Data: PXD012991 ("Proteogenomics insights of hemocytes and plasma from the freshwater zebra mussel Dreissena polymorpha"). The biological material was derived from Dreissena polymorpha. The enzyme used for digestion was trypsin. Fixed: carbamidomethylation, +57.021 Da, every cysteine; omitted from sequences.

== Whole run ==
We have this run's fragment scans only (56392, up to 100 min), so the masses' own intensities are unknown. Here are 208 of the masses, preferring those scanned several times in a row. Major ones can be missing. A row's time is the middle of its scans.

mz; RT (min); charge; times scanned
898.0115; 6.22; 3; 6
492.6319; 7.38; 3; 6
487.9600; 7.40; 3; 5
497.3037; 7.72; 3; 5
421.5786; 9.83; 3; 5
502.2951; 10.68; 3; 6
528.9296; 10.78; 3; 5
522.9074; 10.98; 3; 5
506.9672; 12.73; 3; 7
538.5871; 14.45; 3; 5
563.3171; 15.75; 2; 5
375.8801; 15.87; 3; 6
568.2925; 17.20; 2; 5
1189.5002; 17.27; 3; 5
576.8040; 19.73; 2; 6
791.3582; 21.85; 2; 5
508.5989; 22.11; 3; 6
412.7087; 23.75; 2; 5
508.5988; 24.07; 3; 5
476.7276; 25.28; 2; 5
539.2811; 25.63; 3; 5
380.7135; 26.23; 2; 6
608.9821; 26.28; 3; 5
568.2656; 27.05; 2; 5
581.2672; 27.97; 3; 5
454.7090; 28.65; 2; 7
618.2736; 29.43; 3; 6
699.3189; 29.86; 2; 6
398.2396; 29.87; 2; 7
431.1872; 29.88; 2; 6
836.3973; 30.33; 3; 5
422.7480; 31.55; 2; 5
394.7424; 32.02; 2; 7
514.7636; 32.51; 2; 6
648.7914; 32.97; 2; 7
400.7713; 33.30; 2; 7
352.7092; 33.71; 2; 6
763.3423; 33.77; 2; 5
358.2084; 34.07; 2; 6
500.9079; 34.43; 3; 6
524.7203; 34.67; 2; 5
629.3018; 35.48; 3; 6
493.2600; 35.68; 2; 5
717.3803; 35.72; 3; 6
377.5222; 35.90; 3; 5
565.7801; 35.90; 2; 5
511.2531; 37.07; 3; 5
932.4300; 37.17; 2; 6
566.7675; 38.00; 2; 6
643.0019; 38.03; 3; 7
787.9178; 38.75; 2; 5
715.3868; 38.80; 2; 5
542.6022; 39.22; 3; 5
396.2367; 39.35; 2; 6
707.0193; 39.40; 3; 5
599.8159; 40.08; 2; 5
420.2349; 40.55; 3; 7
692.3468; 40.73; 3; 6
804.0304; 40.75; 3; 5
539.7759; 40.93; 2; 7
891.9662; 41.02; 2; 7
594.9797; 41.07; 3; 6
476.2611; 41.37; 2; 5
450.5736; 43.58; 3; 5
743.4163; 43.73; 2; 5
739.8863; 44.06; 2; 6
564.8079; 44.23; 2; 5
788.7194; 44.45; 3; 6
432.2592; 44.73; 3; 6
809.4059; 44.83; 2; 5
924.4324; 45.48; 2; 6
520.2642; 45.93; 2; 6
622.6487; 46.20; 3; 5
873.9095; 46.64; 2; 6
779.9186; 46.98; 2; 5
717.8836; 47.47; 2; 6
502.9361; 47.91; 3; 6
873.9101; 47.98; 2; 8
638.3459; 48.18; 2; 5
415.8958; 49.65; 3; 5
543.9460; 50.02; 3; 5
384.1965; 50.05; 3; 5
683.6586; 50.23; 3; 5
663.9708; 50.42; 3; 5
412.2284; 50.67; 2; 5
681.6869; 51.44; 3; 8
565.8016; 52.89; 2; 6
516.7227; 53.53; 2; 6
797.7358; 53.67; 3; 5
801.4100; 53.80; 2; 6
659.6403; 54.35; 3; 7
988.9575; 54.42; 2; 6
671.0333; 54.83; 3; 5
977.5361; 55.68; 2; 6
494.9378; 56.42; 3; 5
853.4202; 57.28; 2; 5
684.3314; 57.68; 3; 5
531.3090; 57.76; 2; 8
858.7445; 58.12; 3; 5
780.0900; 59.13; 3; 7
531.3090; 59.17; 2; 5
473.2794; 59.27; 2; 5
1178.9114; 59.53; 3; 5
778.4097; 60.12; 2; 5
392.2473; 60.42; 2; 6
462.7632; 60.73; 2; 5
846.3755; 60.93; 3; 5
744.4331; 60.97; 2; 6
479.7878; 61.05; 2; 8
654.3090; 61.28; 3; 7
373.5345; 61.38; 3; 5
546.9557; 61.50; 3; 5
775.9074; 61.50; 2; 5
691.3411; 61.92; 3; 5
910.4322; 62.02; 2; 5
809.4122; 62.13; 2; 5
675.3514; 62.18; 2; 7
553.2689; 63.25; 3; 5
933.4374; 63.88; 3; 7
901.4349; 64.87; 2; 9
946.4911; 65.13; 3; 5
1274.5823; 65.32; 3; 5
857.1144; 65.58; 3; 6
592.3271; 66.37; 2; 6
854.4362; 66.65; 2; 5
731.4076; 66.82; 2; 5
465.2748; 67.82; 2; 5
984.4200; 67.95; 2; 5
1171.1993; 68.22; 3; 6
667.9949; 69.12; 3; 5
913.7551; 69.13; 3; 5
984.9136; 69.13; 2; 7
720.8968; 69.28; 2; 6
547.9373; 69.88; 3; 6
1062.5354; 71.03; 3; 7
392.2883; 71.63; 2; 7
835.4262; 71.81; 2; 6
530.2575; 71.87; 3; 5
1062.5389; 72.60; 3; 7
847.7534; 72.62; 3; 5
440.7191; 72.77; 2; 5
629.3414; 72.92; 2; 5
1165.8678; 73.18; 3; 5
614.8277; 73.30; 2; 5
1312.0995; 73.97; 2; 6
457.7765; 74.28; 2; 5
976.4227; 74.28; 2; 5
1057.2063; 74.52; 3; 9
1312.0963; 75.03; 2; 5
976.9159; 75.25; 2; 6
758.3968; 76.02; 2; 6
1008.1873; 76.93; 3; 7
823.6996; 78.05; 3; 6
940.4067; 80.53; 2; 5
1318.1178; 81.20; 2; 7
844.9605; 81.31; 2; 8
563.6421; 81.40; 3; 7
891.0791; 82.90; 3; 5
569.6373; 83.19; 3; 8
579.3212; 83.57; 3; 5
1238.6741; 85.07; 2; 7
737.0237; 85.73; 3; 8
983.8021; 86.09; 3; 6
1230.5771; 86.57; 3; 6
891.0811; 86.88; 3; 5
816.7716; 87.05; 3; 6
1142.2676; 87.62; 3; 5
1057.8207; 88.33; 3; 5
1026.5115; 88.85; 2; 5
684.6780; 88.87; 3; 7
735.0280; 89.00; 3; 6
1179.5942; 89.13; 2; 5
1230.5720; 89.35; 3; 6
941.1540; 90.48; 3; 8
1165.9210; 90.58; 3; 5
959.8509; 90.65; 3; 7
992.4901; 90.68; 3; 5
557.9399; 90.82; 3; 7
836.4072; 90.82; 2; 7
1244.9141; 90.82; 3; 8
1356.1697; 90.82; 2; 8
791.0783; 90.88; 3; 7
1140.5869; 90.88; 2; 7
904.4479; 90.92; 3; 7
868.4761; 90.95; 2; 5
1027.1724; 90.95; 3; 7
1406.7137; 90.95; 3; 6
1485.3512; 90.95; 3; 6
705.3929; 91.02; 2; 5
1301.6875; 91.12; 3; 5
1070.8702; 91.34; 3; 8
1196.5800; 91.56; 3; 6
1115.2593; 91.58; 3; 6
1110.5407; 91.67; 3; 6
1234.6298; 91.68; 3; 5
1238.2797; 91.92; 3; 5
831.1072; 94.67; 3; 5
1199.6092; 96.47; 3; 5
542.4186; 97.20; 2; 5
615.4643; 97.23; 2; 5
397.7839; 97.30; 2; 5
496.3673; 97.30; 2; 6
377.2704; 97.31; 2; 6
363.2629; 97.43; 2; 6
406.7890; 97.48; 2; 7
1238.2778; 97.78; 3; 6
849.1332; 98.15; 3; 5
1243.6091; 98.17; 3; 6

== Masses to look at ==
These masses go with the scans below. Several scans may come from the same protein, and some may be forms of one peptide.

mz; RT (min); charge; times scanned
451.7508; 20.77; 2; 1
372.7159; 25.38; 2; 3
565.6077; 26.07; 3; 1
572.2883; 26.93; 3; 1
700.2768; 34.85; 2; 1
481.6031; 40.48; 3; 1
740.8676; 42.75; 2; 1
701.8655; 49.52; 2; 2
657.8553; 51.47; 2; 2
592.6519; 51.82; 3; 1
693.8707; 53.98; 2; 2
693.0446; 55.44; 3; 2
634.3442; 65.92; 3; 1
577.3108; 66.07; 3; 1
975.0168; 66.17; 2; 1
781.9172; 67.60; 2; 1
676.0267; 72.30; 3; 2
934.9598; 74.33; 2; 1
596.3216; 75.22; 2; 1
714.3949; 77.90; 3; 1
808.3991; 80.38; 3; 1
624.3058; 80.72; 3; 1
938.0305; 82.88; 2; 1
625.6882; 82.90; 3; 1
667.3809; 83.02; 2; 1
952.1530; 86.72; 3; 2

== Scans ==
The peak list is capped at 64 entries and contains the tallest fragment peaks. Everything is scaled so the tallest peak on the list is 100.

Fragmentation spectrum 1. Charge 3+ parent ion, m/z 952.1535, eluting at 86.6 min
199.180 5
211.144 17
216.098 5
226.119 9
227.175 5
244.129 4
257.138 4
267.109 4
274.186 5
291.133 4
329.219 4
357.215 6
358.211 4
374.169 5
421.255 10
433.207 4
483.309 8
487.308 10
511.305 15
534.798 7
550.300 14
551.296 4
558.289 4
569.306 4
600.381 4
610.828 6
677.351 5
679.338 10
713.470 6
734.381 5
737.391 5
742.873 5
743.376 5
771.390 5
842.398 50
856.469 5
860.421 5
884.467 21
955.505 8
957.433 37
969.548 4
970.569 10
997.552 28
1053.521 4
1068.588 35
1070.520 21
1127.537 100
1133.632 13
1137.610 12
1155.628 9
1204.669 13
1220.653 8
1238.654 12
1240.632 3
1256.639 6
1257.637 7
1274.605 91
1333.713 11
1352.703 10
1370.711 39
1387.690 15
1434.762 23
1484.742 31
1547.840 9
Fragment annotation:
a2	199.180
internal-PL	211.144
internal-TN	216.098
b2	227.175
y2	274.186
internal-PLF	358.211
internal-PEF	374.169
y3	421.255
internal-FGLD	433.207
a4	483.309
b4	511.305
b9 2+	534.798
y4	550.300
internal-PEFLA	558.289
b10-H2O 2+	569.306
b12-NH3 2+	677.351
y5	679.338
b13 2+	734.381
b6	737.391
y12 2+	742.873
y12 2+ iso1	743.376
y6	842.398
a7	856.469
b7	884.467
y7	957.433
b8	997.552
b9	1068.588
y8	1070.520
y9	1127.537
b10-H2O	1137.610
b10	1155.628
b11-H2O	1238.654
y10	1274.605
b12-H2O	1352.703
b12	1370.711
y11	1387.690
y12	1484.742
Peptide call: IIFHPEFLASTNPLFGLDYEEFVR
P(correct): 99%
Protein: Glycogen [starch] synthase (DPMN_010027, A0A9D4N0R5)

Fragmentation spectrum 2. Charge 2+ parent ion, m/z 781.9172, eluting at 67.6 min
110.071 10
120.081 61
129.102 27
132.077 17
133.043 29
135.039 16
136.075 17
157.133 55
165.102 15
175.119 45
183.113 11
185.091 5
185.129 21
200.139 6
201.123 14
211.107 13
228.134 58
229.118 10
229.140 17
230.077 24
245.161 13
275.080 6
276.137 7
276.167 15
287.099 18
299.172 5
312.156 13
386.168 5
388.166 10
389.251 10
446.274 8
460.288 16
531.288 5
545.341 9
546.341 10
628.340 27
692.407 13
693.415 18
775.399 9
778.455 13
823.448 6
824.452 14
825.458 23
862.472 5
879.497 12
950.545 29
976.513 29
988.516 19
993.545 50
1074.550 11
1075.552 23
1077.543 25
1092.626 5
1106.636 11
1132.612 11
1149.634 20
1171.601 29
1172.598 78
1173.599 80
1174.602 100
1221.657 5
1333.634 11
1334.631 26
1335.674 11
Fragment annotation:
F immonium	120.081
a2	157.133
y1	175.119
b2	185.129
y2	276.167
internal-NDG	287.099
b3	299.172
internal-NDGV	386.168
y3	389.251
y4	460.288
y6	778.455
y7-NH3	862.472
y7	879.497
y8-NH3	976.513
y8	993.545
y9	1092.626
y10-NH3	1132.612
y10	1149.634
b11	1174.602
Peptide call: AINDGVNTFK(carb)ALTR
P(correct): 90%
Protein: T-complex protein 1 subunit theta (DPMN_046421, A0A9D4I0I3)

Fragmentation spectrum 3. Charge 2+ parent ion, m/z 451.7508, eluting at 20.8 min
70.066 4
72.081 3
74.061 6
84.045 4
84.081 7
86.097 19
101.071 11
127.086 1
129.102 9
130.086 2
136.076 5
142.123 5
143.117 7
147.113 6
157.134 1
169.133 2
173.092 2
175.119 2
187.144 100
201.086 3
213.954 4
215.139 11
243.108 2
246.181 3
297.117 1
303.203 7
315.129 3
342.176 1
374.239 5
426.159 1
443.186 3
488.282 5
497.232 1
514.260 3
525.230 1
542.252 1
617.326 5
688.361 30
Fragment annotation:
V immonium	72.081
a1	74.061
E-H2O immonium	84.045
K-NH3 immonium	84.081
L/I immonium	86.097
y1-H2O	129.102
y1-NH3	130.086
y1	147.113
internal-AE-CO	173.092
a2	187.144
internal-AE	201.086
b2	215.139
internal-NAG	243.108
y2	246.181
internal-AEN-H2O	297.117
y3	303.203
internal-AEN	315.129
internal-NAGV	342.176
y4	374.239
y5	488.282
y6	617.326
y7	688.361
Peptide call: TIAENAGVK
P(correct): 99%
Protein: T-complex protein 1 subunit theta (DPMN_046421, A0A9D4I0I3)

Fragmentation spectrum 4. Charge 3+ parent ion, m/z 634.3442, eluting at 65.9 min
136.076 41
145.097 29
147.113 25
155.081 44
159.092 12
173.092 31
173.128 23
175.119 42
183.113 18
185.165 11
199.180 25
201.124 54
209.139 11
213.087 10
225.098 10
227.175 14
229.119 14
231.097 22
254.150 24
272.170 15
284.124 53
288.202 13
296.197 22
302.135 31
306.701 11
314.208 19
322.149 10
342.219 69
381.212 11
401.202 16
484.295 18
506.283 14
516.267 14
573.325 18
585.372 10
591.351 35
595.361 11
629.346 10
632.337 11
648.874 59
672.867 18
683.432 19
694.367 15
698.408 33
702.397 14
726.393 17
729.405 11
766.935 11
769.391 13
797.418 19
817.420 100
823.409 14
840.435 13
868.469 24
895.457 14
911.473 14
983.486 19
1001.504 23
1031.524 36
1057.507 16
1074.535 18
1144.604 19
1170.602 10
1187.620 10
Fragment annotation:
Y immonium	136.076
a2	145.097
y1	147.113
b2-H2O	155.081
b2	173.092
b3-H2O	284.124
internal-LSL-H2O	296.197
b3	302.135
internal-LSL	314.208
b4	401.202
y5	632.337
y12 2+	694.367
y6	769.391
y7-NH3	823.409
y7	840.435
y8	911.473
y9-NH3	1057.507
y9	1074.535
y10-NH3	1170.602
y10	1187.620
Peptide call: ATEVLSLLYAAHQEGK(carb)K
P(correct): 90%
Protein: T-complex protein 1 subunit theta (DPMN_046421, A0A9D4I0I3)

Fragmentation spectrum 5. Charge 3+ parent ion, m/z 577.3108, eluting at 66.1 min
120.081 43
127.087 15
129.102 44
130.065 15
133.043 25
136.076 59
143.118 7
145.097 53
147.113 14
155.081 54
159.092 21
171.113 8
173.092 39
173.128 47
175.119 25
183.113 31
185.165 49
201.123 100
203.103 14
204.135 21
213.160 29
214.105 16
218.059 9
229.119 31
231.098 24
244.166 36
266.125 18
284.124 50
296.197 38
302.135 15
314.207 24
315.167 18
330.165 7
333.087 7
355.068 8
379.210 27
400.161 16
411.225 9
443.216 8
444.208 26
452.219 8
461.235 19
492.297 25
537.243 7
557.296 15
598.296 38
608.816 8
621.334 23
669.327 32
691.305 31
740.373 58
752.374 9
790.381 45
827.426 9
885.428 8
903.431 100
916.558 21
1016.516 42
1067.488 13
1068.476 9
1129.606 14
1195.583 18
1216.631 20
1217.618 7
Relative to scan 4, the neutral mass is about 171.10 Da lighter. Shared peaks include that scan's b2, b3 and y1. Moved by the same mass: scan 4's y5 to 461.235 (y4 here), y6 to 598.296 (y5 here), y7 to 669.327 (y6 here), y8 to 740.373 (y7 here), y9 to 903.431 (y8 here).
Fragment annotation:
y1-H2O	129.102
Y immonium	136.076
a2	145.097
y1	147.113
b2-H2O	155.081
b2	173.092
internal-LS-CO	173.128
internal-LS-H2O	183.113
internal-VL-CO	185.165
internal-LS	201.123
internal-TE-CO	203.103
y2	204.135
internal-VL	213.160
internal-EV	229.119
internal-TE	231.098
internal-HQ	266.125
b3-H2O	284.124
internal-LSL-H2O	296.197
b3	302.135
internal-LSL	314.207
y3-H2O	315.167
internal-TEV	330.165
y4-NH3	444.208
y8 2+	452.219
y4	461.235
y5	598.296
y11 2+	608.816
y6	669.327
y7	740.373
y8-H2O	885.428
y8	903.431
y9	1016.516
y10	1129.606
y11	1216.631
Peptide call: ATEVLSLLYAAHQEGK
P(correct): 99%
Protein: T-complex protein 1 subunit theta (DPMN_046421, A0A9D4I0I3)

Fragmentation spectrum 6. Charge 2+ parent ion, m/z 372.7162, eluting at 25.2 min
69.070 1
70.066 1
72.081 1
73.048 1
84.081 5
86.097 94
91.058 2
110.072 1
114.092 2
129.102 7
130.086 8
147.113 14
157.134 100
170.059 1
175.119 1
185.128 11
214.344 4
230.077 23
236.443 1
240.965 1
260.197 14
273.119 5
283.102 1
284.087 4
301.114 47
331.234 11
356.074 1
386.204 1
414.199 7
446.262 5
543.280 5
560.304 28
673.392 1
Fragment annotation:
K-NH3 immonium	84.081
L/I immonium	86.097
y1-H2O	129.102
y1-NH3	130.086
y1	147.113
a2	157.134
b2	185.128
internal-ND	230.077
y2	260.197
internal-AND	301.114
y3	331.234
a4	386.204
b4	414.199
y4	446.262
y5-NH3	543.280
y5	560.304
Peptide call: LANDALK
P(correct): 98%
Protein: Dynein heavy chain linker domain-containing protein (DPMN_059104, A0A9D4C2Y7)

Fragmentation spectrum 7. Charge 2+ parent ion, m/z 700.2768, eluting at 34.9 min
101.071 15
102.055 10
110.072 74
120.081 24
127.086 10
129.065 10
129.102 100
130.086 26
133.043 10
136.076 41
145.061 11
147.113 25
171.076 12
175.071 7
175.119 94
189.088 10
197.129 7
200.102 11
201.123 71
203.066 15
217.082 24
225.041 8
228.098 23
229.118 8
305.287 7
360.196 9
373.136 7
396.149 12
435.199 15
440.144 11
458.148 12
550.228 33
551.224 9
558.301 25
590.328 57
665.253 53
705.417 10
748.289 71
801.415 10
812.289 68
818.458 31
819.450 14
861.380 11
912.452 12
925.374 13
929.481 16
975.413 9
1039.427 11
Fragment annotation:
E immonium	102.055
b2	145.061
y1	175.119
b3-H2O	228.098
y3	435.199
b5-NH3	458.148
y4	550.228
y5	665.253
y6-CH4SO	748.289
y6	812.289
y7-CH4SO	861.380
y7	925.374
y8-CH4SO	975.413
y8	1039.427
Peptide call: GSTDNIM(ox)DDMER
P(correct): 99%
Protein: T-complex protein 1 subunit theta (DPMN_046421, A0A9D4I0I3)

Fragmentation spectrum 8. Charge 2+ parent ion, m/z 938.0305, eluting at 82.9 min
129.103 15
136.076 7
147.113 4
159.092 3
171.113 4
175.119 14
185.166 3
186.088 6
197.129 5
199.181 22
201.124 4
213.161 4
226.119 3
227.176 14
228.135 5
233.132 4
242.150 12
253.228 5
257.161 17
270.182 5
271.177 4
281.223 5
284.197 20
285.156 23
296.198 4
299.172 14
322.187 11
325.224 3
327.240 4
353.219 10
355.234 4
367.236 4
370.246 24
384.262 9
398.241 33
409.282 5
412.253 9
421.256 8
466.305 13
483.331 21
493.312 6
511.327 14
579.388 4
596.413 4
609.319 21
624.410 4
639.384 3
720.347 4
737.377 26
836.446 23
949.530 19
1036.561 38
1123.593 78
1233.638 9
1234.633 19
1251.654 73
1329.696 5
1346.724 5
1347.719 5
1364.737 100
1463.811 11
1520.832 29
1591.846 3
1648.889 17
Fragment annotation:
internal-LG	171.113
y1	175.119
internal-VL-CO	185.166
internal-QG	186.088
a2	199.181
internal-SL	201.124
internal-VL	213.161
b2	227.176
internal-VQ	228.135
internal-LQ	242.150
internal-GVL	270.182
b3	284.197
internal-VQG	285.156
internal-LGAG	299.172
y2	322.187
a4	327.240
b4	355.234
a5	384.262
internal-GVLQ	398.241
b5	412.253
y3	421.256
a6	483.331
b6-H2O	493.312
b6	511.327
a7	596.413
y5	609.319
b7	624.410
y6-NH3	720.347
y6	737.377
y7	836.446
y8	949.530
y9	1036.561
y10	1123.593
y11-H2O	1233.638
y11-NH3	1234.633
y11	1251.654
y12-H2O	1346.724
y12-NH3	1347.719
y12	1364.737
y13	1463.811
y14	1520.832
y16	1648.889
Peptide call: ILGAGVLQSSLVQGMVFR
P(correct): 99%
Protein: T-complex protein 1 subunit theta (DPMN_046421, A0A9D4I0I3)

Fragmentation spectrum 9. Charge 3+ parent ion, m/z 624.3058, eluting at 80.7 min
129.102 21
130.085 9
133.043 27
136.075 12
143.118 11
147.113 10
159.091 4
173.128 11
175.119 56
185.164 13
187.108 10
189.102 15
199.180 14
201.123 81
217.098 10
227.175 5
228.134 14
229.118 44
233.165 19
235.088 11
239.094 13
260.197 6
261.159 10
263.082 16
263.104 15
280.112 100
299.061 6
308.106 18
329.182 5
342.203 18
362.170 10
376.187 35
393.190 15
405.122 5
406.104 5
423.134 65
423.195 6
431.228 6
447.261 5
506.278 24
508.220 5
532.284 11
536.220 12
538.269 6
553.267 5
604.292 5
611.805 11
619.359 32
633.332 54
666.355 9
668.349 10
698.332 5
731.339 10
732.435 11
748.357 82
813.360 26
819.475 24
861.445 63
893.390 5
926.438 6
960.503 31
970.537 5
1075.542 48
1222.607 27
Fragment annotation:
a1	133.043
y1	175.119
internal-IL-CO	199.180
internal-N(deam)I-CO	201.123
internal-IL	227.175
internal-N(deam)I	229.118
internal-LF-CO	233.165
internal-LF	261.159
internal-FN(deam)	263.104
a2	280.112
b2	308.106
internal-N(deam)IL	342.203
internal-FDV	362.170
internal-FN(deam)I	376.187
b3-H2O	405.122
b3-NH3	406.104
b3	423.134
y7 2+	431.228
a4	508.220
y4	532.284
b4	536.220
y9 2+	538.269
y10 2+	611.805
y5	633.332
y11 2+	668.349
y6-NH3	731.339
y6	748.357
y7	861.445
b7-H2O	893.390
y8	960.503
y9	1075.542
y10	1222.607
Peptide call: CFN(deam)ILFDVIDTNKDR
P(correct): 99%
Protein: EF-hand domain-containing protein (DPMN_065613, A0A9D3YSH6)

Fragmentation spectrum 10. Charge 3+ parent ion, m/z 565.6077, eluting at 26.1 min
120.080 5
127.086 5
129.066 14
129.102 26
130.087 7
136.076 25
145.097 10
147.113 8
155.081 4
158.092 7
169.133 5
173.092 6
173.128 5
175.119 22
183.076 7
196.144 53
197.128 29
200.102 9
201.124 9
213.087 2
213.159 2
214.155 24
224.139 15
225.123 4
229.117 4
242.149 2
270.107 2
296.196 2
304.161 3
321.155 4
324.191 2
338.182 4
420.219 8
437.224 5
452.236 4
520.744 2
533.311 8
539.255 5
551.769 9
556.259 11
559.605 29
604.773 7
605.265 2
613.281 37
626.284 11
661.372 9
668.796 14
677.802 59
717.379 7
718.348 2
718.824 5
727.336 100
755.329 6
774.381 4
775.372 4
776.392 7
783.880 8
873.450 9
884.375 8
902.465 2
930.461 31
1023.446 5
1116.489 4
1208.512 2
Fragment annotation:
Y immonium	136.076
y1-NH3	158.092
y1	175.119
internal-VE-CO	201.124
internal-IV	213.159
a2	214.155
b2-H2O	224.139
b2-NH3	225.123
internal-VE	229.117
b2	242.149
y2-NH3	321.155
b3-NH3	324.191
y2	338.182
y8 2+	520.744
y4	539.255
y9 2+	556.259
p-H2O 3+	559.605
y10-NH3 2+	604.773
y10 2+	613.281
y5	626.284
y11-H2O 2+	668.796
y11 2+	677.802
y12-NH3 2+	718.824
y12 2+	727.336
y6	755.329
y13-NH3 2+	775.372
y13 2+	783.880
y7	884.375
y8-NH3	1023.446
y10-NH3	1208.512
Peptide call: QIVENAREESSNYR
P(correct): 99%
Protein: Proteasome subunit alpha type (DPMN_084568, A0A9D3YB09)

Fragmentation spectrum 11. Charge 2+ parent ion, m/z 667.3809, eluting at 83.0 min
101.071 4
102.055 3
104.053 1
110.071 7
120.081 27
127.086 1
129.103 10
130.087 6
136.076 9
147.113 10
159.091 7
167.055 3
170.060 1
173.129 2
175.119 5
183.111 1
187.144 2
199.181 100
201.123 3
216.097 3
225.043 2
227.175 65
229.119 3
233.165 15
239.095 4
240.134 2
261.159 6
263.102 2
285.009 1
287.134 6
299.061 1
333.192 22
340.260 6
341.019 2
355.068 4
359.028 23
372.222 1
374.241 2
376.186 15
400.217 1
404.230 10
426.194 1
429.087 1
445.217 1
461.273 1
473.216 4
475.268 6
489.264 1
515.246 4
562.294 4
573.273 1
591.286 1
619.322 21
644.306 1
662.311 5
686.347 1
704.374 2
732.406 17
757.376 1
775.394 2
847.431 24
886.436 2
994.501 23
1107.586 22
Fragment annotation:
F immonium	120.081
y1-H2O	129.103
y1-NH3	130.087
y1	147.113
W immonium	159.091
a2	199.181
internal-DI-CO	201.123
internal-GSA	216.097
b2	227.175
internal-DI	229.119
internal-LF-CO	233.165
internal-LF	261.159
internal-FD	263.102
internal-GSAA	287.134
y2	333.192
b3	340.260
internal-ILF	374.241
internal-LFD	376.186
y3	404.230
y4	475.268
y5	562.294
y6	619.322
y7	732.406
y8	847.431
y9	994.501
y10	1107.586
Peptide call: LILFDIGSAAWK
P(correct): 99%
Protein: Glycogen [starch] synthase (DPMN_010027, A0A9D4N0R5)

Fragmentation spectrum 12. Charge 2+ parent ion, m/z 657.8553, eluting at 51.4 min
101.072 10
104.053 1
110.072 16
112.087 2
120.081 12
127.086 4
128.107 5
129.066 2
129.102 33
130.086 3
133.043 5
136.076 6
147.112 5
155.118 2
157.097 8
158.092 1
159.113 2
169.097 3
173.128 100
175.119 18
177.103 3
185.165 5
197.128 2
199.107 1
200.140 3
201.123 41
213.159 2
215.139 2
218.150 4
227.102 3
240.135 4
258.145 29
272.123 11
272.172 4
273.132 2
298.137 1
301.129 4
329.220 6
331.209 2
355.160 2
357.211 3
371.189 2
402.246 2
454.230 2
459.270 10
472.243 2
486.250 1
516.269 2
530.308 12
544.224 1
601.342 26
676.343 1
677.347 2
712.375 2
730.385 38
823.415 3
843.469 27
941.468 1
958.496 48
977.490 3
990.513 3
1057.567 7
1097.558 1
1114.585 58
Fragment annotation:
internal-AG-CO	101.072
R-NH3 immonium	112.087
internal-AG	129.066
internal-VG-CO	129.102
internal-VG	157.097
y1-NH3	158.092
a2	173.128
y1	175.119
b2	201.123
b3-H2O	240.135
b3	258.145
internal-GVD	272.123
a4	329.220
y3	331.209
b4	357.211
y4	402.246
b5-H2O	454.230
y5	459.270
b5	472.243
y6	530.308
y7	601.342
y8-H2O	712.375
y8	730.385
y9	843.469
y10-NH3	941.468
y10	958.496
y11	1057.567
y12-NH3	1097.558
y12	1114.585
Peptide call: TVGVDIEAAGAGVR
P(correct): 99%
Protein: T-complex protein 1 subunit theta (DPMN_046421, A0A9D4I0I3)

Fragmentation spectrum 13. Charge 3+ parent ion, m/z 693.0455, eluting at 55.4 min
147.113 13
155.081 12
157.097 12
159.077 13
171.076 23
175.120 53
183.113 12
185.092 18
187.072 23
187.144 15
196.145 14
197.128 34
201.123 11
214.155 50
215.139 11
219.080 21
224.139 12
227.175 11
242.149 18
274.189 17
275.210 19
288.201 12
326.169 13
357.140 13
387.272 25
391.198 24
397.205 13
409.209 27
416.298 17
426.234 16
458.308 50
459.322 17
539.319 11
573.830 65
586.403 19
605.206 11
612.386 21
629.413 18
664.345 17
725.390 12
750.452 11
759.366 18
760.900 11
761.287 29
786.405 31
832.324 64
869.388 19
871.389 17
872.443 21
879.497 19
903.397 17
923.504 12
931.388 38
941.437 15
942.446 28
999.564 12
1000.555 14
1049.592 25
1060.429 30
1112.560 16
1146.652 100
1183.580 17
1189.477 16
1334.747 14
Fragment annotation:
y1	147.113
a2	214.155
b2-H2O	224.139
b2	242.149
y2	275.210
b3-NH3	326.169
internal-PGLE	397.205
b4-H2O	426.234
y4	459.322
b5-H2O	539.319
y10 2+	573.830
b7-H2O	725.390
y6	750.452
y14 2+	760.900
y7	879.497
y9	1049.592
y10	1146.652
y12	1334.747
Peptide call: QITTIGESTPGLEQYAIKK
P(correct): 99%
Protein: T-complex protein 1 subunit theta (DPMN_046421, A0A9D4I0I3)

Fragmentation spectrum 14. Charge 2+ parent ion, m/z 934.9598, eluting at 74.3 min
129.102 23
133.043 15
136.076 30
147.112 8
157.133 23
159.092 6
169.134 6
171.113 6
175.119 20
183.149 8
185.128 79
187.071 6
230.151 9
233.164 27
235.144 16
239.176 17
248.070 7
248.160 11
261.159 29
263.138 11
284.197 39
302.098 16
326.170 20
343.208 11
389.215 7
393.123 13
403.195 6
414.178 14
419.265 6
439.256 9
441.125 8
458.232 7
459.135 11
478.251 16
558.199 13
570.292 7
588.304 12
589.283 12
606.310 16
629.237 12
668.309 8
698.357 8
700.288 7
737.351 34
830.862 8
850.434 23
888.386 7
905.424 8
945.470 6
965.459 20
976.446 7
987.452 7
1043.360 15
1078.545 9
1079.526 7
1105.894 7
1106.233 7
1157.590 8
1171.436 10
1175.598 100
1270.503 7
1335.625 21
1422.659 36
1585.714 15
Fragment annotation:
y1-H2O	129.102
C(cam) immonium	133.043
Y immonium	136.076
y1	147.112
a2	157.133
internal-AV	171.113
b2	185.128
y2-H2O	230.151
internal-VY-CO	235.144
internal-SC	248.070
y2	248.160
internal-VY	263.138
b3	284.197
internal-PLD	326.170
internal-PLDI	439.256
y4	478.251
internal-PLDIM	570.292
y10 2+	588.304
y5-NH3	589.283
y5	606.310
internal-PLDIMQ	698.357
y6	737.351
y7	850.434
y8	965.459
y9	1078.545
y10-H2O	1157.590
y10	1175.598
y11	1335.625
y12	1422.659
y13	1585.714
Peptide call: IAVYSCPLDIMQTETK
P(correct): 99%
Protein: T-complex protein 1 subunit theta (DPMN_046421, A0A9D4I0I3)

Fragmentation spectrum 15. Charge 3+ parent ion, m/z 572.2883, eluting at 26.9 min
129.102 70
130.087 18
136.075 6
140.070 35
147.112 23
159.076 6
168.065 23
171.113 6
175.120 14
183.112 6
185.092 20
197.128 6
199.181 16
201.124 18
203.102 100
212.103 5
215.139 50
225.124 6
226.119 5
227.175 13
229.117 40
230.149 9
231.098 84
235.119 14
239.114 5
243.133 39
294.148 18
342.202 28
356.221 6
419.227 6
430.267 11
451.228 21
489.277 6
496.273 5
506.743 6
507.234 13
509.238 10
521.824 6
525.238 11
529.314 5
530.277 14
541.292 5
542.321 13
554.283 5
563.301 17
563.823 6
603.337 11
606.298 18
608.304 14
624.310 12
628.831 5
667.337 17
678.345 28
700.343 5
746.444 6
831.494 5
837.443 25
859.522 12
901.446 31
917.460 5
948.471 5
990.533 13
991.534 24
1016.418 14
Fragment annotation:
y1-H2O	129.102
y1-NH3	130.087
y1	147.112
a2	203.102
y2-CH4SO	230.149
b2	231.098
y2	294.148
internal-VEL	342.202
internal-ELL	356.221
y7-CH4SO 2+	419.227
y7 2+	451.228
y8-H2O 2+	506.743
y8-NH3 2+	507.234
internal-PHHH	509.238
y4	530.277
b5-H2O	554.283
y5-CH4SO	603.337
internal-PHHHV	608.304
y10 2+	628.831
y5	667.337
y7-CH4SO	837.443
y7	901.446
Peptide call: TEVELLEPHHHVM(ox)K
P(correct): 90%
Protein: Glycogen [starch] synthase (DPMN_010027, A0A9D4N0R5)

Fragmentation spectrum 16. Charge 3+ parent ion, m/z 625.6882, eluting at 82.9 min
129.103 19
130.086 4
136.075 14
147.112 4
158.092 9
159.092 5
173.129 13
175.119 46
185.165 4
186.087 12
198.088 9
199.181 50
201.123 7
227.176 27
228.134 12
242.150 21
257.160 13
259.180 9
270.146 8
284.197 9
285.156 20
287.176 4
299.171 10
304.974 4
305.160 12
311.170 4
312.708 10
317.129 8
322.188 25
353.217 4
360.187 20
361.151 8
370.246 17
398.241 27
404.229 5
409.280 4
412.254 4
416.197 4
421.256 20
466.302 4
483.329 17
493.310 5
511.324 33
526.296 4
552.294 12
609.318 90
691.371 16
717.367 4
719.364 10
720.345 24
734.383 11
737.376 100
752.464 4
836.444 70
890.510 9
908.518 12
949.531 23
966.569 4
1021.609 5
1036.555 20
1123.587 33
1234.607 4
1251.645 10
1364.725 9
Same neutral mass as scan 8, in a different charge state and at about the same time. Recurring here: that scan's y5, y6, y7, y8, y9, y10, y11 and y12.
Fragment annotation:
y1-NH3	158.092
internal-SL-CO	173.129
y1	175.119
internal-QG	186.087
a2	199.181
internal-SL	201.123
b2	227.176
internal-VQ	228.134
internal-LQ	242.150
b3	284.197
internal-VQG	285.156
internal-LGAG	299.171
y5 2+	305.160
internal-QGM	317.129
y2	322.188
internal-GVLQ	398.241
y3-NH3	404.229
b5	412.254
internal-VQGM	416.197
y3	421.256
a6	483.329
b6-H2O	493.310
b6	511.324
y4	552.294
y5	609.318
y6-NH3	720.345
y6	737.376
b8	752.464
y7	836.444
b10-H2O	908.518
y8	949.531
b11-H2O	1021.609
y9	1036.555
y10	1123.587
y11-NH3	1234.607
y11	1251.645
y12	1364.725
Peptide call: ILGAGVLQSSLVQGMVFR
P(correct): 99%
Protein: T-complex protein 1 subunit theta (DPMN_046421, A0A9D4I0I3)

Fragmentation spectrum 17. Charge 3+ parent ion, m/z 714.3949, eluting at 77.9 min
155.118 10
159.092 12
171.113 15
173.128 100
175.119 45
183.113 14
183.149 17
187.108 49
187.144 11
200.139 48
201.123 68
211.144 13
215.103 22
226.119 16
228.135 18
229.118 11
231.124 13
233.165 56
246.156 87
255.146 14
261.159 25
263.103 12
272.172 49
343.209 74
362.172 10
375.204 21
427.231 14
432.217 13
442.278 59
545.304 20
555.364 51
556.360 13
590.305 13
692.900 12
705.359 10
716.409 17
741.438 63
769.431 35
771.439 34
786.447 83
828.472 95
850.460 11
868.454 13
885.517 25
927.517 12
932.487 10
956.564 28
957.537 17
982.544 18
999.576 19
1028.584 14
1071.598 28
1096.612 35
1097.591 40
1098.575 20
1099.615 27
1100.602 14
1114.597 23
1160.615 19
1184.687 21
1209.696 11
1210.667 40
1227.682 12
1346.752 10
Fragment annotation:
y1	175.119
internal-VAG	228.135
a2	233.165
y2	246.156
b2	261.159
b3	375.204
y4	432.217
y5	545.304
b13-NH3 2+	705.359
y8-NH3	769.431
y8	786.447
b7-H2O	850.460
b7	868.454
y9	885.517
y18-NH3 2+	932.487
y10	956.564
y12-CH4SO	1096.612
y12	1160.615
y13-CH4SO	1209.696
y14-CH4SO	1346.752
Peptide call: IFNIDKHIGM(ox)AVAGLLADAR
P(correct): 90%
Protein: Proteasome subunit alpha type (DPMN_084568, A0A9D3YB09)

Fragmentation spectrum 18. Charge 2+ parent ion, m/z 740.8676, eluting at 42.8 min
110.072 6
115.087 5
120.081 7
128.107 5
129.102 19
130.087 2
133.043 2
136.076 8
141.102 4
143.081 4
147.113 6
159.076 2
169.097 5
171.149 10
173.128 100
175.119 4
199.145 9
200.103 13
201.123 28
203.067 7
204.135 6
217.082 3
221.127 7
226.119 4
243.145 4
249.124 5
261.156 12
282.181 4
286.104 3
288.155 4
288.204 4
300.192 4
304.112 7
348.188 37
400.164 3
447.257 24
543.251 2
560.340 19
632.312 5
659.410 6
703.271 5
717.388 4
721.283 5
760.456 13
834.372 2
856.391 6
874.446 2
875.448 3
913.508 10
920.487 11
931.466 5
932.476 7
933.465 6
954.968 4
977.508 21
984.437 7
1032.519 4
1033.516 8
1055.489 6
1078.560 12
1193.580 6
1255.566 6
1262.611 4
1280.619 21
Fragment annotation:
y1-H2O	129.102
y1-NH3	130.087
C(cam) immonium	133.043
y1	147.113
internal-TG	159.076
a2	173.128
b2	201.123
internal-SD	203.067
y2	204.135
internal-DT	217.082
y3-H2O	243.145
y3	261.156
internal-IVS-H2O	282.181
internal-SDT-H2O	286.104
b3	288.155
internal-IVS	300.192
internal-SDT	304.112
y4	348.188
y5	447.257
y6	560.340
y7	659.410
b7-H2O	703.271
b7	721.283
y8	760.456
y9	920.487
y10	977.508
y11	1078.560
y12	1193.580
y13-H2O	1262.611
y13	1280.619
Peptide call: SISDTGCTVIVSGGK
P(correct): 99%
Protein: T-complex protein 1 subunit theta (DPMN_046421, A0A9D4I0I3)

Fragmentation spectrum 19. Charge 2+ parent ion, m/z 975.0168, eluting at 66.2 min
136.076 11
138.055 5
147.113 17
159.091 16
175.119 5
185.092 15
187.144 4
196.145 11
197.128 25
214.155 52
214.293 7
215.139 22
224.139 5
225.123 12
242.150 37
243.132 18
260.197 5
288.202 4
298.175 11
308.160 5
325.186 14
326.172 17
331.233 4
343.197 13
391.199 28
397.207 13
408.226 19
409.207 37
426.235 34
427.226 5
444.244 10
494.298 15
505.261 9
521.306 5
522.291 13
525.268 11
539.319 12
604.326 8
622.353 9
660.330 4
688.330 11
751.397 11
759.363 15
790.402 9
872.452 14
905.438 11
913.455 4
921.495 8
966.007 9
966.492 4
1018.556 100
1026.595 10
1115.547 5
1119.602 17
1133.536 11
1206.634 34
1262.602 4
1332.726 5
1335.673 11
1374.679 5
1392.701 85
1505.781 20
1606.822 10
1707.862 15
Against scan 13, the neutral mass is about 128.10 Da lighter. The peaks in common include scan 13's b2 and y1. Shifted by that mass: that scan's y4 to 331.233 (y3 here), y6 to 622.353 (y5 here), y7 to 751.397 (y6 here), y9 to 921.495 (y8 here), y10 to 1018.556 (y9 here).
Fragment annotation:
Y immonium	136.076
y1	147.113
internal-IT-CO	187.144
internal-IT-H2O	197.128
a2	214.155
internal-IT	215.139
b2-H2O	224.139
b2-NH3	225.123
b2	242.150
internal-LE	243.132
y2	260.197
b3-H2O	325.186
b3-NH3	326.172
y3	331.233
b3	343.197
internal-PGLE	397.207
b4-H2O	426.235
b4	444.244
y4	494.298
internal-PGLEQ	525.268
b5-H2O	539.319
y5	622.353
internal-PGLEQY	688.330
y6	751.397
b9-H2O	913.455
y8	921.495
p-H2O 2+	966.007
p-NH3 2+	966.492
y9	1018.556
y10	1119.602
y11	1206.634
y12	1335.673
y13-H2O	1374.679
y13	1392.701
y14	1505.781
y15	1606.822
y16	1707.862
Peptide call: QITTIGESTPGLEQYAIK
P(correct): 99%
Protein: T-complex protein 1 subunit theta (DPMN_046421, A0A9D4I0I3)

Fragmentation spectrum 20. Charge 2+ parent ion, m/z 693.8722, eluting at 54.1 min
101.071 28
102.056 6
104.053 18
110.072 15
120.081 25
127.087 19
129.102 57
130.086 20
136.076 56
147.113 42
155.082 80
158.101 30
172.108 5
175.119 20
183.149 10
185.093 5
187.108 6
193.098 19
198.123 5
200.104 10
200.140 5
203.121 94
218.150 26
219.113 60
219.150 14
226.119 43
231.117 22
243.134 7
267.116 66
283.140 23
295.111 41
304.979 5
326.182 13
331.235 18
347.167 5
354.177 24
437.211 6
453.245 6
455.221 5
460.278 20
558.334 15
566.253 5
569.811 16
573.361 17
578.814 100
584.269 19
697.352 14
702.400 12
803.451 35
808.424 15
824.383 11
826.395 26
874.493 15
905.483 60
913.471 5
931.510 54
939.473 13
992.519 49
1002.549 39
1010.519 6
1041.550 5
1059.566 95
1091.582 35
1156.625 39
Fragment annotation:
E immonium	102.056
M immonium	104.053
internal-PG-CO	127.087
y1-H2O	129.102
y1-NH3	130.086
y1	147.113
internal-PG	155.082
internal-AGA	200.104
y2-H2O	200.140
a2	203.121
y2	218.150
internal-PGA	226.119
b2	231.117
internal-EI	243.134
internal-PGAG	283.140
y3	331.235
internal-PGAGA	354.177
y4	460.278
y12-H2O 2+	569.811
y5	573.361
y12 2+	578.814
y6	702.400
y7	803.451
y8	874.493
y9	931.510
y10	1002.549
y11-H2O	1041.550
y11	1059.566
y12	1156.625
Peptide call: MVPGAGATEIELAK
P(correct): 99%
Protein: T-complex protein 1 subunit theta (DPMN_046421, A0A9D4I0I3)

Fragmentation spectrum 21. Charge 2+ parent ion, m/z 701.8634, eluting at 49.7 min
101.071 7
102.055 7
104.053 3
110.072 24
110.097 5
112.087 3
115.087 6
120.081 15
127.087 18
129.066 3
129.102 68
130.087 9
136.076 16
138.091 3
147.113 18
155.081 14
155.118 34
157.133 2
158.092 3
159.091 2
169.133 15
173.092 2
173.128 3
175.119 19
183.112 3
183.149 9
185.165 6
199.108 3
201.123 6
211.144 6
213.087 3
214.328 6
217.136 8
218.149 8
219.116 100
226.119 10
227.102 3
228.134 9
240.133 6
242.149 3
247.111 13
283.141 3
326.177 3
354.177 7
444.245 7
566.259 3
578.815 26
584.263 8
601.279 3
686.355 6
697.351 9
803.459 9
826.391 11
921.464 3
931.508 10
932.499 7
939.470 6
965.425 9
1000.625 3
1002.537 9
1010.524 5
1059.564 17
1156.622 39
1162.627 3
Relative to scan 20, the neutral mass is about 15.98 Da heavier. The peaks in common include scan 20's y1, y2, y7, y9, y10, y11, y12 and y12 2+.
Fragment annotation:
E immonium	102.055
M immonium	104.053
y1-H2O	129.102
y1-NH3	130.087
y1	147.113
b2-CH4SO	183.112
y2-NH3	201.123
y2	218.149
a2	219.116
internal-PGA	226.119
b2	247.111
internal-PGAG	283.141
internal-PGAGA	354.177
y12 2+	578.815
y7	803.459
y9	931.508
y10	1002.537
y11	1059.564
y12	1156.622
Peptide call: M(ox)VPGAGATEIELAK
P(correct): 99%
Protein: T-complex protein 1 subunit theta (DPMN_046421, A0A9D4I0I3)

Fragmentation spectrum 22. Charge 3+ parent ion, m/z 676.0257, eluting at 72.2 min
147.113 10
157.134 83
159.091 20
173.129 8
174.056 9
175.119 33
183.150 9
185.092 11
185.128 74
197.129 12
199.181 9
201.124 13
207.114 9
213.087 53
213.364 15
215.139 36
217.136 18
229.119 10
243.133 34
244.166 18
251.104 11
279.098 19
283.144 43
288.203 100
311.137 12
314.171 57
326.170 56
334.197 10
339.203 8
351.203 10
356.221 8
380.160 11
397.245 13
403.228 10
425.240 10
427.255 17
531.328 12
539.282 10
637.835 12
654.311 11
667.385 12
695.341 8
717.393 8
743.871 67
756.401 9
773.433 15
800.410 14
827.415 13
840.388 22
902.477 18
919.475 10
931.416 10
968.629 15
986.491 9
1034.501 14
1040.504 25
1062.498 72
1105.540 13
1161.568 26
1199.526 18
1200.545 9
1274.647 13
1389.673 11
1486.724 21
Fragment annotation:
a2	157.134
y1	175.119
internal-PD-CO	185.092
b2	185.128
internal-DL-CO	201.124
internal-PD	213.087
internal-LE-CO	215.139
internal-DL	229.119
internal-LE	243.133
y2	288.203
b3	314.171
internal-LPD	326.170
internal-LEI	356.221
y3	403.228
internal-PDLV	425.240
b4	427.255
y4	531.328
y10 2+	637.835
y11 2+	695.341
y12 2+	743.871
y6-NH3	756.401
y6	773.433
y13 2+	800.410
y7	902.477
y8	1062.498
y9	1161.568
y10	1274.647
y11	1389.673
y12	1486.724
Peptide call: ALEILPDLVCENQKDLR
P(correct): 99%
Protein: T-complex protein 1 subunit theta (DPMN_046421, A0A9D4I0I3)

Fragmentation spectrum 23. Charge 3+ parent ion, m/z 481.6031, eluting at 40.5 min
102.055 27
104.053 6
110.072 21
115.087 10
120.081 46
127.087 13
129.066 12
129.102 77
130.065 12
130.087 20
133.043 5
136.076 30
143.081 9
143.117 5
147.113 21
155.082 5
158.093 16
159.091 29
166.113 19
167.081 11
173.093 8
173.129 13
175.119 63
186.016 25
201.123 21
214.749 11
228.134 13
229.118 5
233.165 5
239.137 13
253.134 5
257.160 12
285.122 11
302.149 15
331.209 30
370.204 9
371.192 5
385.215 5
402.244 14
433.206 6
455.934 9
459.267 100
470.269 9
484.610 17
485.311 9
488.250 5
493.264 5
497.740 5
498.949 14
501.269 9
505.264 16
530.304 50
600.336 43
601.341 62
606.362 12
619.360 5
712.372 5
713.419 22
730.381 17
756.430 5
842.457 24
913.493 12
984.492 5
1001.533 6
Compared with scan 12, this peptide measures about 128.09 Da heavier. Recurring here: scan 12's y1, y3, y4, y5, y6, y7 and y8. Shifted by that mass: that scan's b4 to 485.311 (b5 here), b5 to 600.336 (b6 here).
Fragment annotation:
E immonium	102.055
internal-AA-CO	115.087
internal-AG	129.066
internal-AA	143.081
y1-NH3	158.093
internal-TV-CO	173.129
y1	175.119
internal-TV	201.123
internal-AGV	228.134
internal-DI	229.118
y2-NH3	257.160
y3	331.209
internal-VGVD	371.192
y4-NH3	385.215
y4	402.244
y5	459.267
b5	485.311
y6	530.304
b6	600.336
y7	601.341
y8-H2O	712.372
b7	713.419
y8	730.381
b8	842.457
b9	913.493
Peptide call: KTVGVDIEAAGAGVR
P(correct): 99%
Protein: T-complex protein 1 subunit theta (DPMN_046421, A0A9D4I0I3)

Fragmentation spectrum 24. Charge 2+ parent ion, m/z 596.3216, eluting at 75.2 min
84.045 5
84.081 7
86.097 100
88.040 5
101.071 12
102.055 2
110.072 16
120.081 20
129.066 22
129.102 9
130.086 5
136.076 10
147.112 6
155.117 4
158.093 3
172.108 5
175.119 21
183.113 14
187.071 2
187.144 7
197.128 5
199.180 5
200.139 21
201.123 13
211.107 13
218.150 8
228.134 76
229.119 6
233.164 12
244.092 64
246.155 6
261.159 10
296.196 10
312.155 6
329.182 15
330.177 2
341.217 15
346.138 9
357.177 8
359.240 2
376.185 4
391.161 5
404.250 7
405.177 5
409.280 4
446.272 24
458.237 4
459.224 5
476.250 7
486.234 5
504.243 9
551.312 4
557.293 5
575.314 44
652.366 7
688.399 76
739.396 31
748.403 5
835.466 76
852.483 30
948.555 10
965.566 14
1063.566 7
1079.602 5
Fragment annotation:
E-H2O immonium	84.045
L/I immonium	86.097
D immonium	88.040
a2	101.071
E immonium	102.055
F immonium	120.081
b2	129.066
y1-NH3	158.093
y1	175.119
internal-SL-H2O	183.113
internal-AD	187.071
internal-SL	201.123
internal-DL	229.119
internal-LF-CO	233.164
b3	244.092
y2	246.155
internal-LF	261.159
a4	329.182
b4	357.177
y3	359.240
internal-DLF	376.185
y4	446.272
a5	476.250
b5-H2O	486.234
b5	504.243
y5	575.314
y6	688.399
y7	835.466
y8	948.555
Peptide call: GADLFIESLAR
P(correct): 99%
Protein: Glycogen [starch] synthase (DPMN_010027, A0A9D4N0R5)
Likely co-fragmented peptide: LNILSTFSVAK/2 at m/z 596.85, with y1 147.112, y2 218.150, b2 228.134, b3 341.217, y4 404.250, y6 652.366, y7 739.396, y8 852.483, y9 965.566, y10 1079.602

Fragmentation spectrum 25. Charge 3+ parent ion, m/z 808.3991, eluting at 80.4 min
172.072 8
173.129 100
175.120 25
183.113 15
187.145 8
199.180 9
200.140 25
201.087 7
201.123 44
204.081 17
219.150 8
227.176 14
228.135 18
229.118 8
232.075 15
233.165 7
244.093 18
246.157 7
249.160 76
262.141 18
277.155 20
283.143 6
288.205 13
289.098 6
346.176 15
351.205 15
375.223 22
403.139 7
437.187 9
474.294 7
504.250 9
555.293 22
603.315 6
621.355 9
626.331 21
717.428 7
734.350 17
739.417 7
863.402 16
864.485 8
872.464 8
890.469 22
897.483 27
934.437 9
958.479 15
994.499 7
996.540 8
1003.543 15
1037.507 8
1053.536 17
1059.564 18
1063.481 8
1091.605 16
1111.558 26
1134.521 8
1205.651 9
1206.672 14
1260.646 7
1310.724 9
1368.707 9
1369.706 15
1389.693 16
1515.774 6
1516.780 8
Fragment annotation:
a2	249.160
y2	262.141
b2	277.155
internal-CAG	289.098
y3	375.223
internal-CAGN	403.139
b3	437.187
y4	474.294
y5	621.355
y7	864.485
y14 2+	872.464
y9	1091.605
y10	1205.651
y11	1368.707
y11 iso1	1369.706
y12	1515.774
y12 iso1	1516.780
Peptide call: YLCAGNLDFYNNLDKFVLDK via the M+1 peak
P(correct): 80%
Close rivals: YLCAGN(deam)LDFYNNLDKFVLDK [15%]
Either deamidation, or the instrument picked a heavier isotope.
Protein: Glycogen [starch] synthase (DPMN_010027, A0A9D4N0R5)

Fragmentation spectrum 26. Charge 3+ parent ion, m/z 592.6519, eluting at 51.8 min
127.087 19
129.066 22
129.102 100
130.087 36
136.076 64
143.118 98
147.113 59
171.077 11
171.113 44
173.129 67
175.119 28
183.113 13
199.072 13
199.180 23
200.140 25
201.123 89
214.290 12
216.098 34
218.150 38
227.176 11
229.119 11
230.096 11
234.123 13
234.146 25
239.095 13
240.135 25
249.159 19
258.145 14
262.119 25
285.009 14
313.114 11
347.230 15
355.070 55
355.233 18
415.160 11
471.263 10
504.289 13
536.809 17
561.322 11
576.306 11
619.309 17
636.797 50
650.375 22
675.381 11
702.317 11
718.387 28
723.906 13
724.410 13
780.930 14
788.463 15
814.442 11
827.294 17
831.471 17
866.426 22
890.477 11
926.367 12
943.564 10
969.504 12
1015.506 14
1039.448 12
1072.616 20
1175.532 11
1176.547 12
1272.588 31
Fragment annotation:
y1-H2O	129.102
y1-NH3	130.087
y1	147.113
b2-NH3	199.072
y2-H2O	200.140
y2-NH3	201.123
b2	216.098
y2	218.150
b3-NH3	313.114
y10 2+	536.809
y12 2+	650.375
y13 2+	723.906
y13 2+ iso1	724.410
y14 2+	780.930
y9	943.564
y10	1072.616
Peptide call: TNNFNIESLRGQAIAK
P(correct): 90%
Protein: Glycogen [starch] synthase (DPMN_010027, A0A9D4N0R5)

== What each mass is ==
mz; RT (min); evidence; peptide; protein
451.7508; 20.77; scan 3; TIAENAGVK; T-complex protein 1 subunit theta (A0A9D4I0I3)
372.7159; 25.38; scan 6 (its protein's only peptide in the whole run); LANDALK; Dynein heavy chain linker domain-containing protein (A0A9D4C2Y7) (rests on one peptide)
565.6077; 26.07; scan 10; QIVENAREESSNYR; Proteasome subunit alpha type (A0A9D3YB09)
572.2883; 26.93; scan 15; TEVELLEPHHHVM(ox)K; Glycogen [starch] synthase (A0A9D4N0R5)
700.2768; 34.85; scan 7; GSTDNIM(ox)DDMER; T-complex protein 1 subunit theta (A0A9D4I0I3)
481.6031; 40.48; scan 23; KTVGVDIEAAGAGVR; T-complex protein 1 subunit theta (A0A9D4I0I3)
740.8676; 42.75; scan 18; SISDTGCTVIVSGGK; T-complex protein 1 subunit theta (A0A9D4I0I3)
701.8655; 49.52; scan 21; M(ox)VPGAGATEIELAK; T-complex protein 1 subunit theta (A0A9D4I0I3)
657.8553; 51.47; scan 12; TVGVDIEAAGAGVR; T-complex protein 1 subunit theta (A0A9D4I0I3)
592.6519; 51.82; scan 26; TNNFNIESLRGQAIAK; Glycogen [starch] synthase (A0A9D4N0R5)
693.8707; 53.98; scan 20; MVPGAGATEIELAK; T-complex protein 1 subunit theta (A0A9D4I0I3)
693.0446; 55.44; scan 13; QITTIGESTPGLEQYAIKK; T-complex protein 1 subunit theta (A0A9D4I0I3)
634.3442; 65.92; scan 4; ATEVLSLLYAAHQEGK(carb)K; T-complex protein 1 subunit theta (A0A9D4I0I3)
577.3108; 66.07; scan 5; ATEVLSLLYAAHQEGK; T-complex protein 1 subunit theta (A0A9D4I0I3)
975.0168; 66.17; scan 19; QITTIGESTPGLEQYAIK; T-complex protein 1 subunit theta (A0A9D4I0I3)
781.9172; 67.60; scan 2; AINDGVNTFK(carb)ALTR; T-complex protein 1 subunit theta (A0A9D4I0I3)
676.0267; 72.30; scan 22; ALEILPDLVCENQKDLR; T-complex protein 1 subunit theta (A0A9D4I0I3)
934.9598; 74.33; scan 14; IAVYSCPLDIMQTETK; T-complex protein 1 subunit theta (A0A9D4I0I3)
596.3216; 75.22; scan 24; GADLFIESLAR; Glycogen [starch] synthase (A0A9D4N0R5)
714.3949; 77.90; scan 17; IFNIDKHIGM(ox)AVAGLLADAR; Proteasome subunit alpha type (A0A9D3YB09)
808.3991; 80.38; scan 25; YLCAGNLDFYNNLDKFVLDK via the M+1 peak (uncertain); Glycogen [starch] synthase (A0A9D4N0R5)
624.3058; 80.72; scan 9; CFN(deam)ILFDVIDTNKDR; EF-hand domain-containing protein (A0A9D3YSH6)
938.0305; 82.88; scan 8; ILGAGVLQSSLVQGMVFR; T-complex protein 1 subunit theta (A0A9D4I0I3)
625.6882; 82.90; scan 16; ILGAGVLQSSLVQGMVFR; T-complex protein 1 subunit theta (A0A9D4I0I3)
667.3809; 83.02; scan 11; LILFDIGSAAWK; Glycogen [starch] synthase (A0A9D4N0R5)
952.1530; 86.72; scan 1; IIFHPEFLASTNPLFGLDYEEFVR; Glycogen [starch] synthase (A0A9D4N0R5)

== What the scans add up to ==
- Scans 1, 11, 15, 24, 25 and 26: 6 peptides of Glycogen [starch] synthase (DPMN_010027, A0A9D4N0R5). These scans cover residues 35-48, 74-85, 172-191, 298-308, 332-347 and 435-458 of its 636 residues.
- Scans 2, 3, 4, 5, 7, 8, 12, 13, 14, 16, 18, 19, 20, 21, 22 and 23: 14 peptides of T-complex protein 1 subunit theta (DPMN_046421, A0A9D4I0I3). These scans cover residues 85-101, 153-170, 185-200, 228-242, 325-350, 354-386 and 397-436 of its 492 residues.
- Scans 10 and 17: 2 peptides of Proteasome subunit alpha type (DPMN_084568, A0A9D3YB09). These scans cover residues 67-100 of its 255 residues.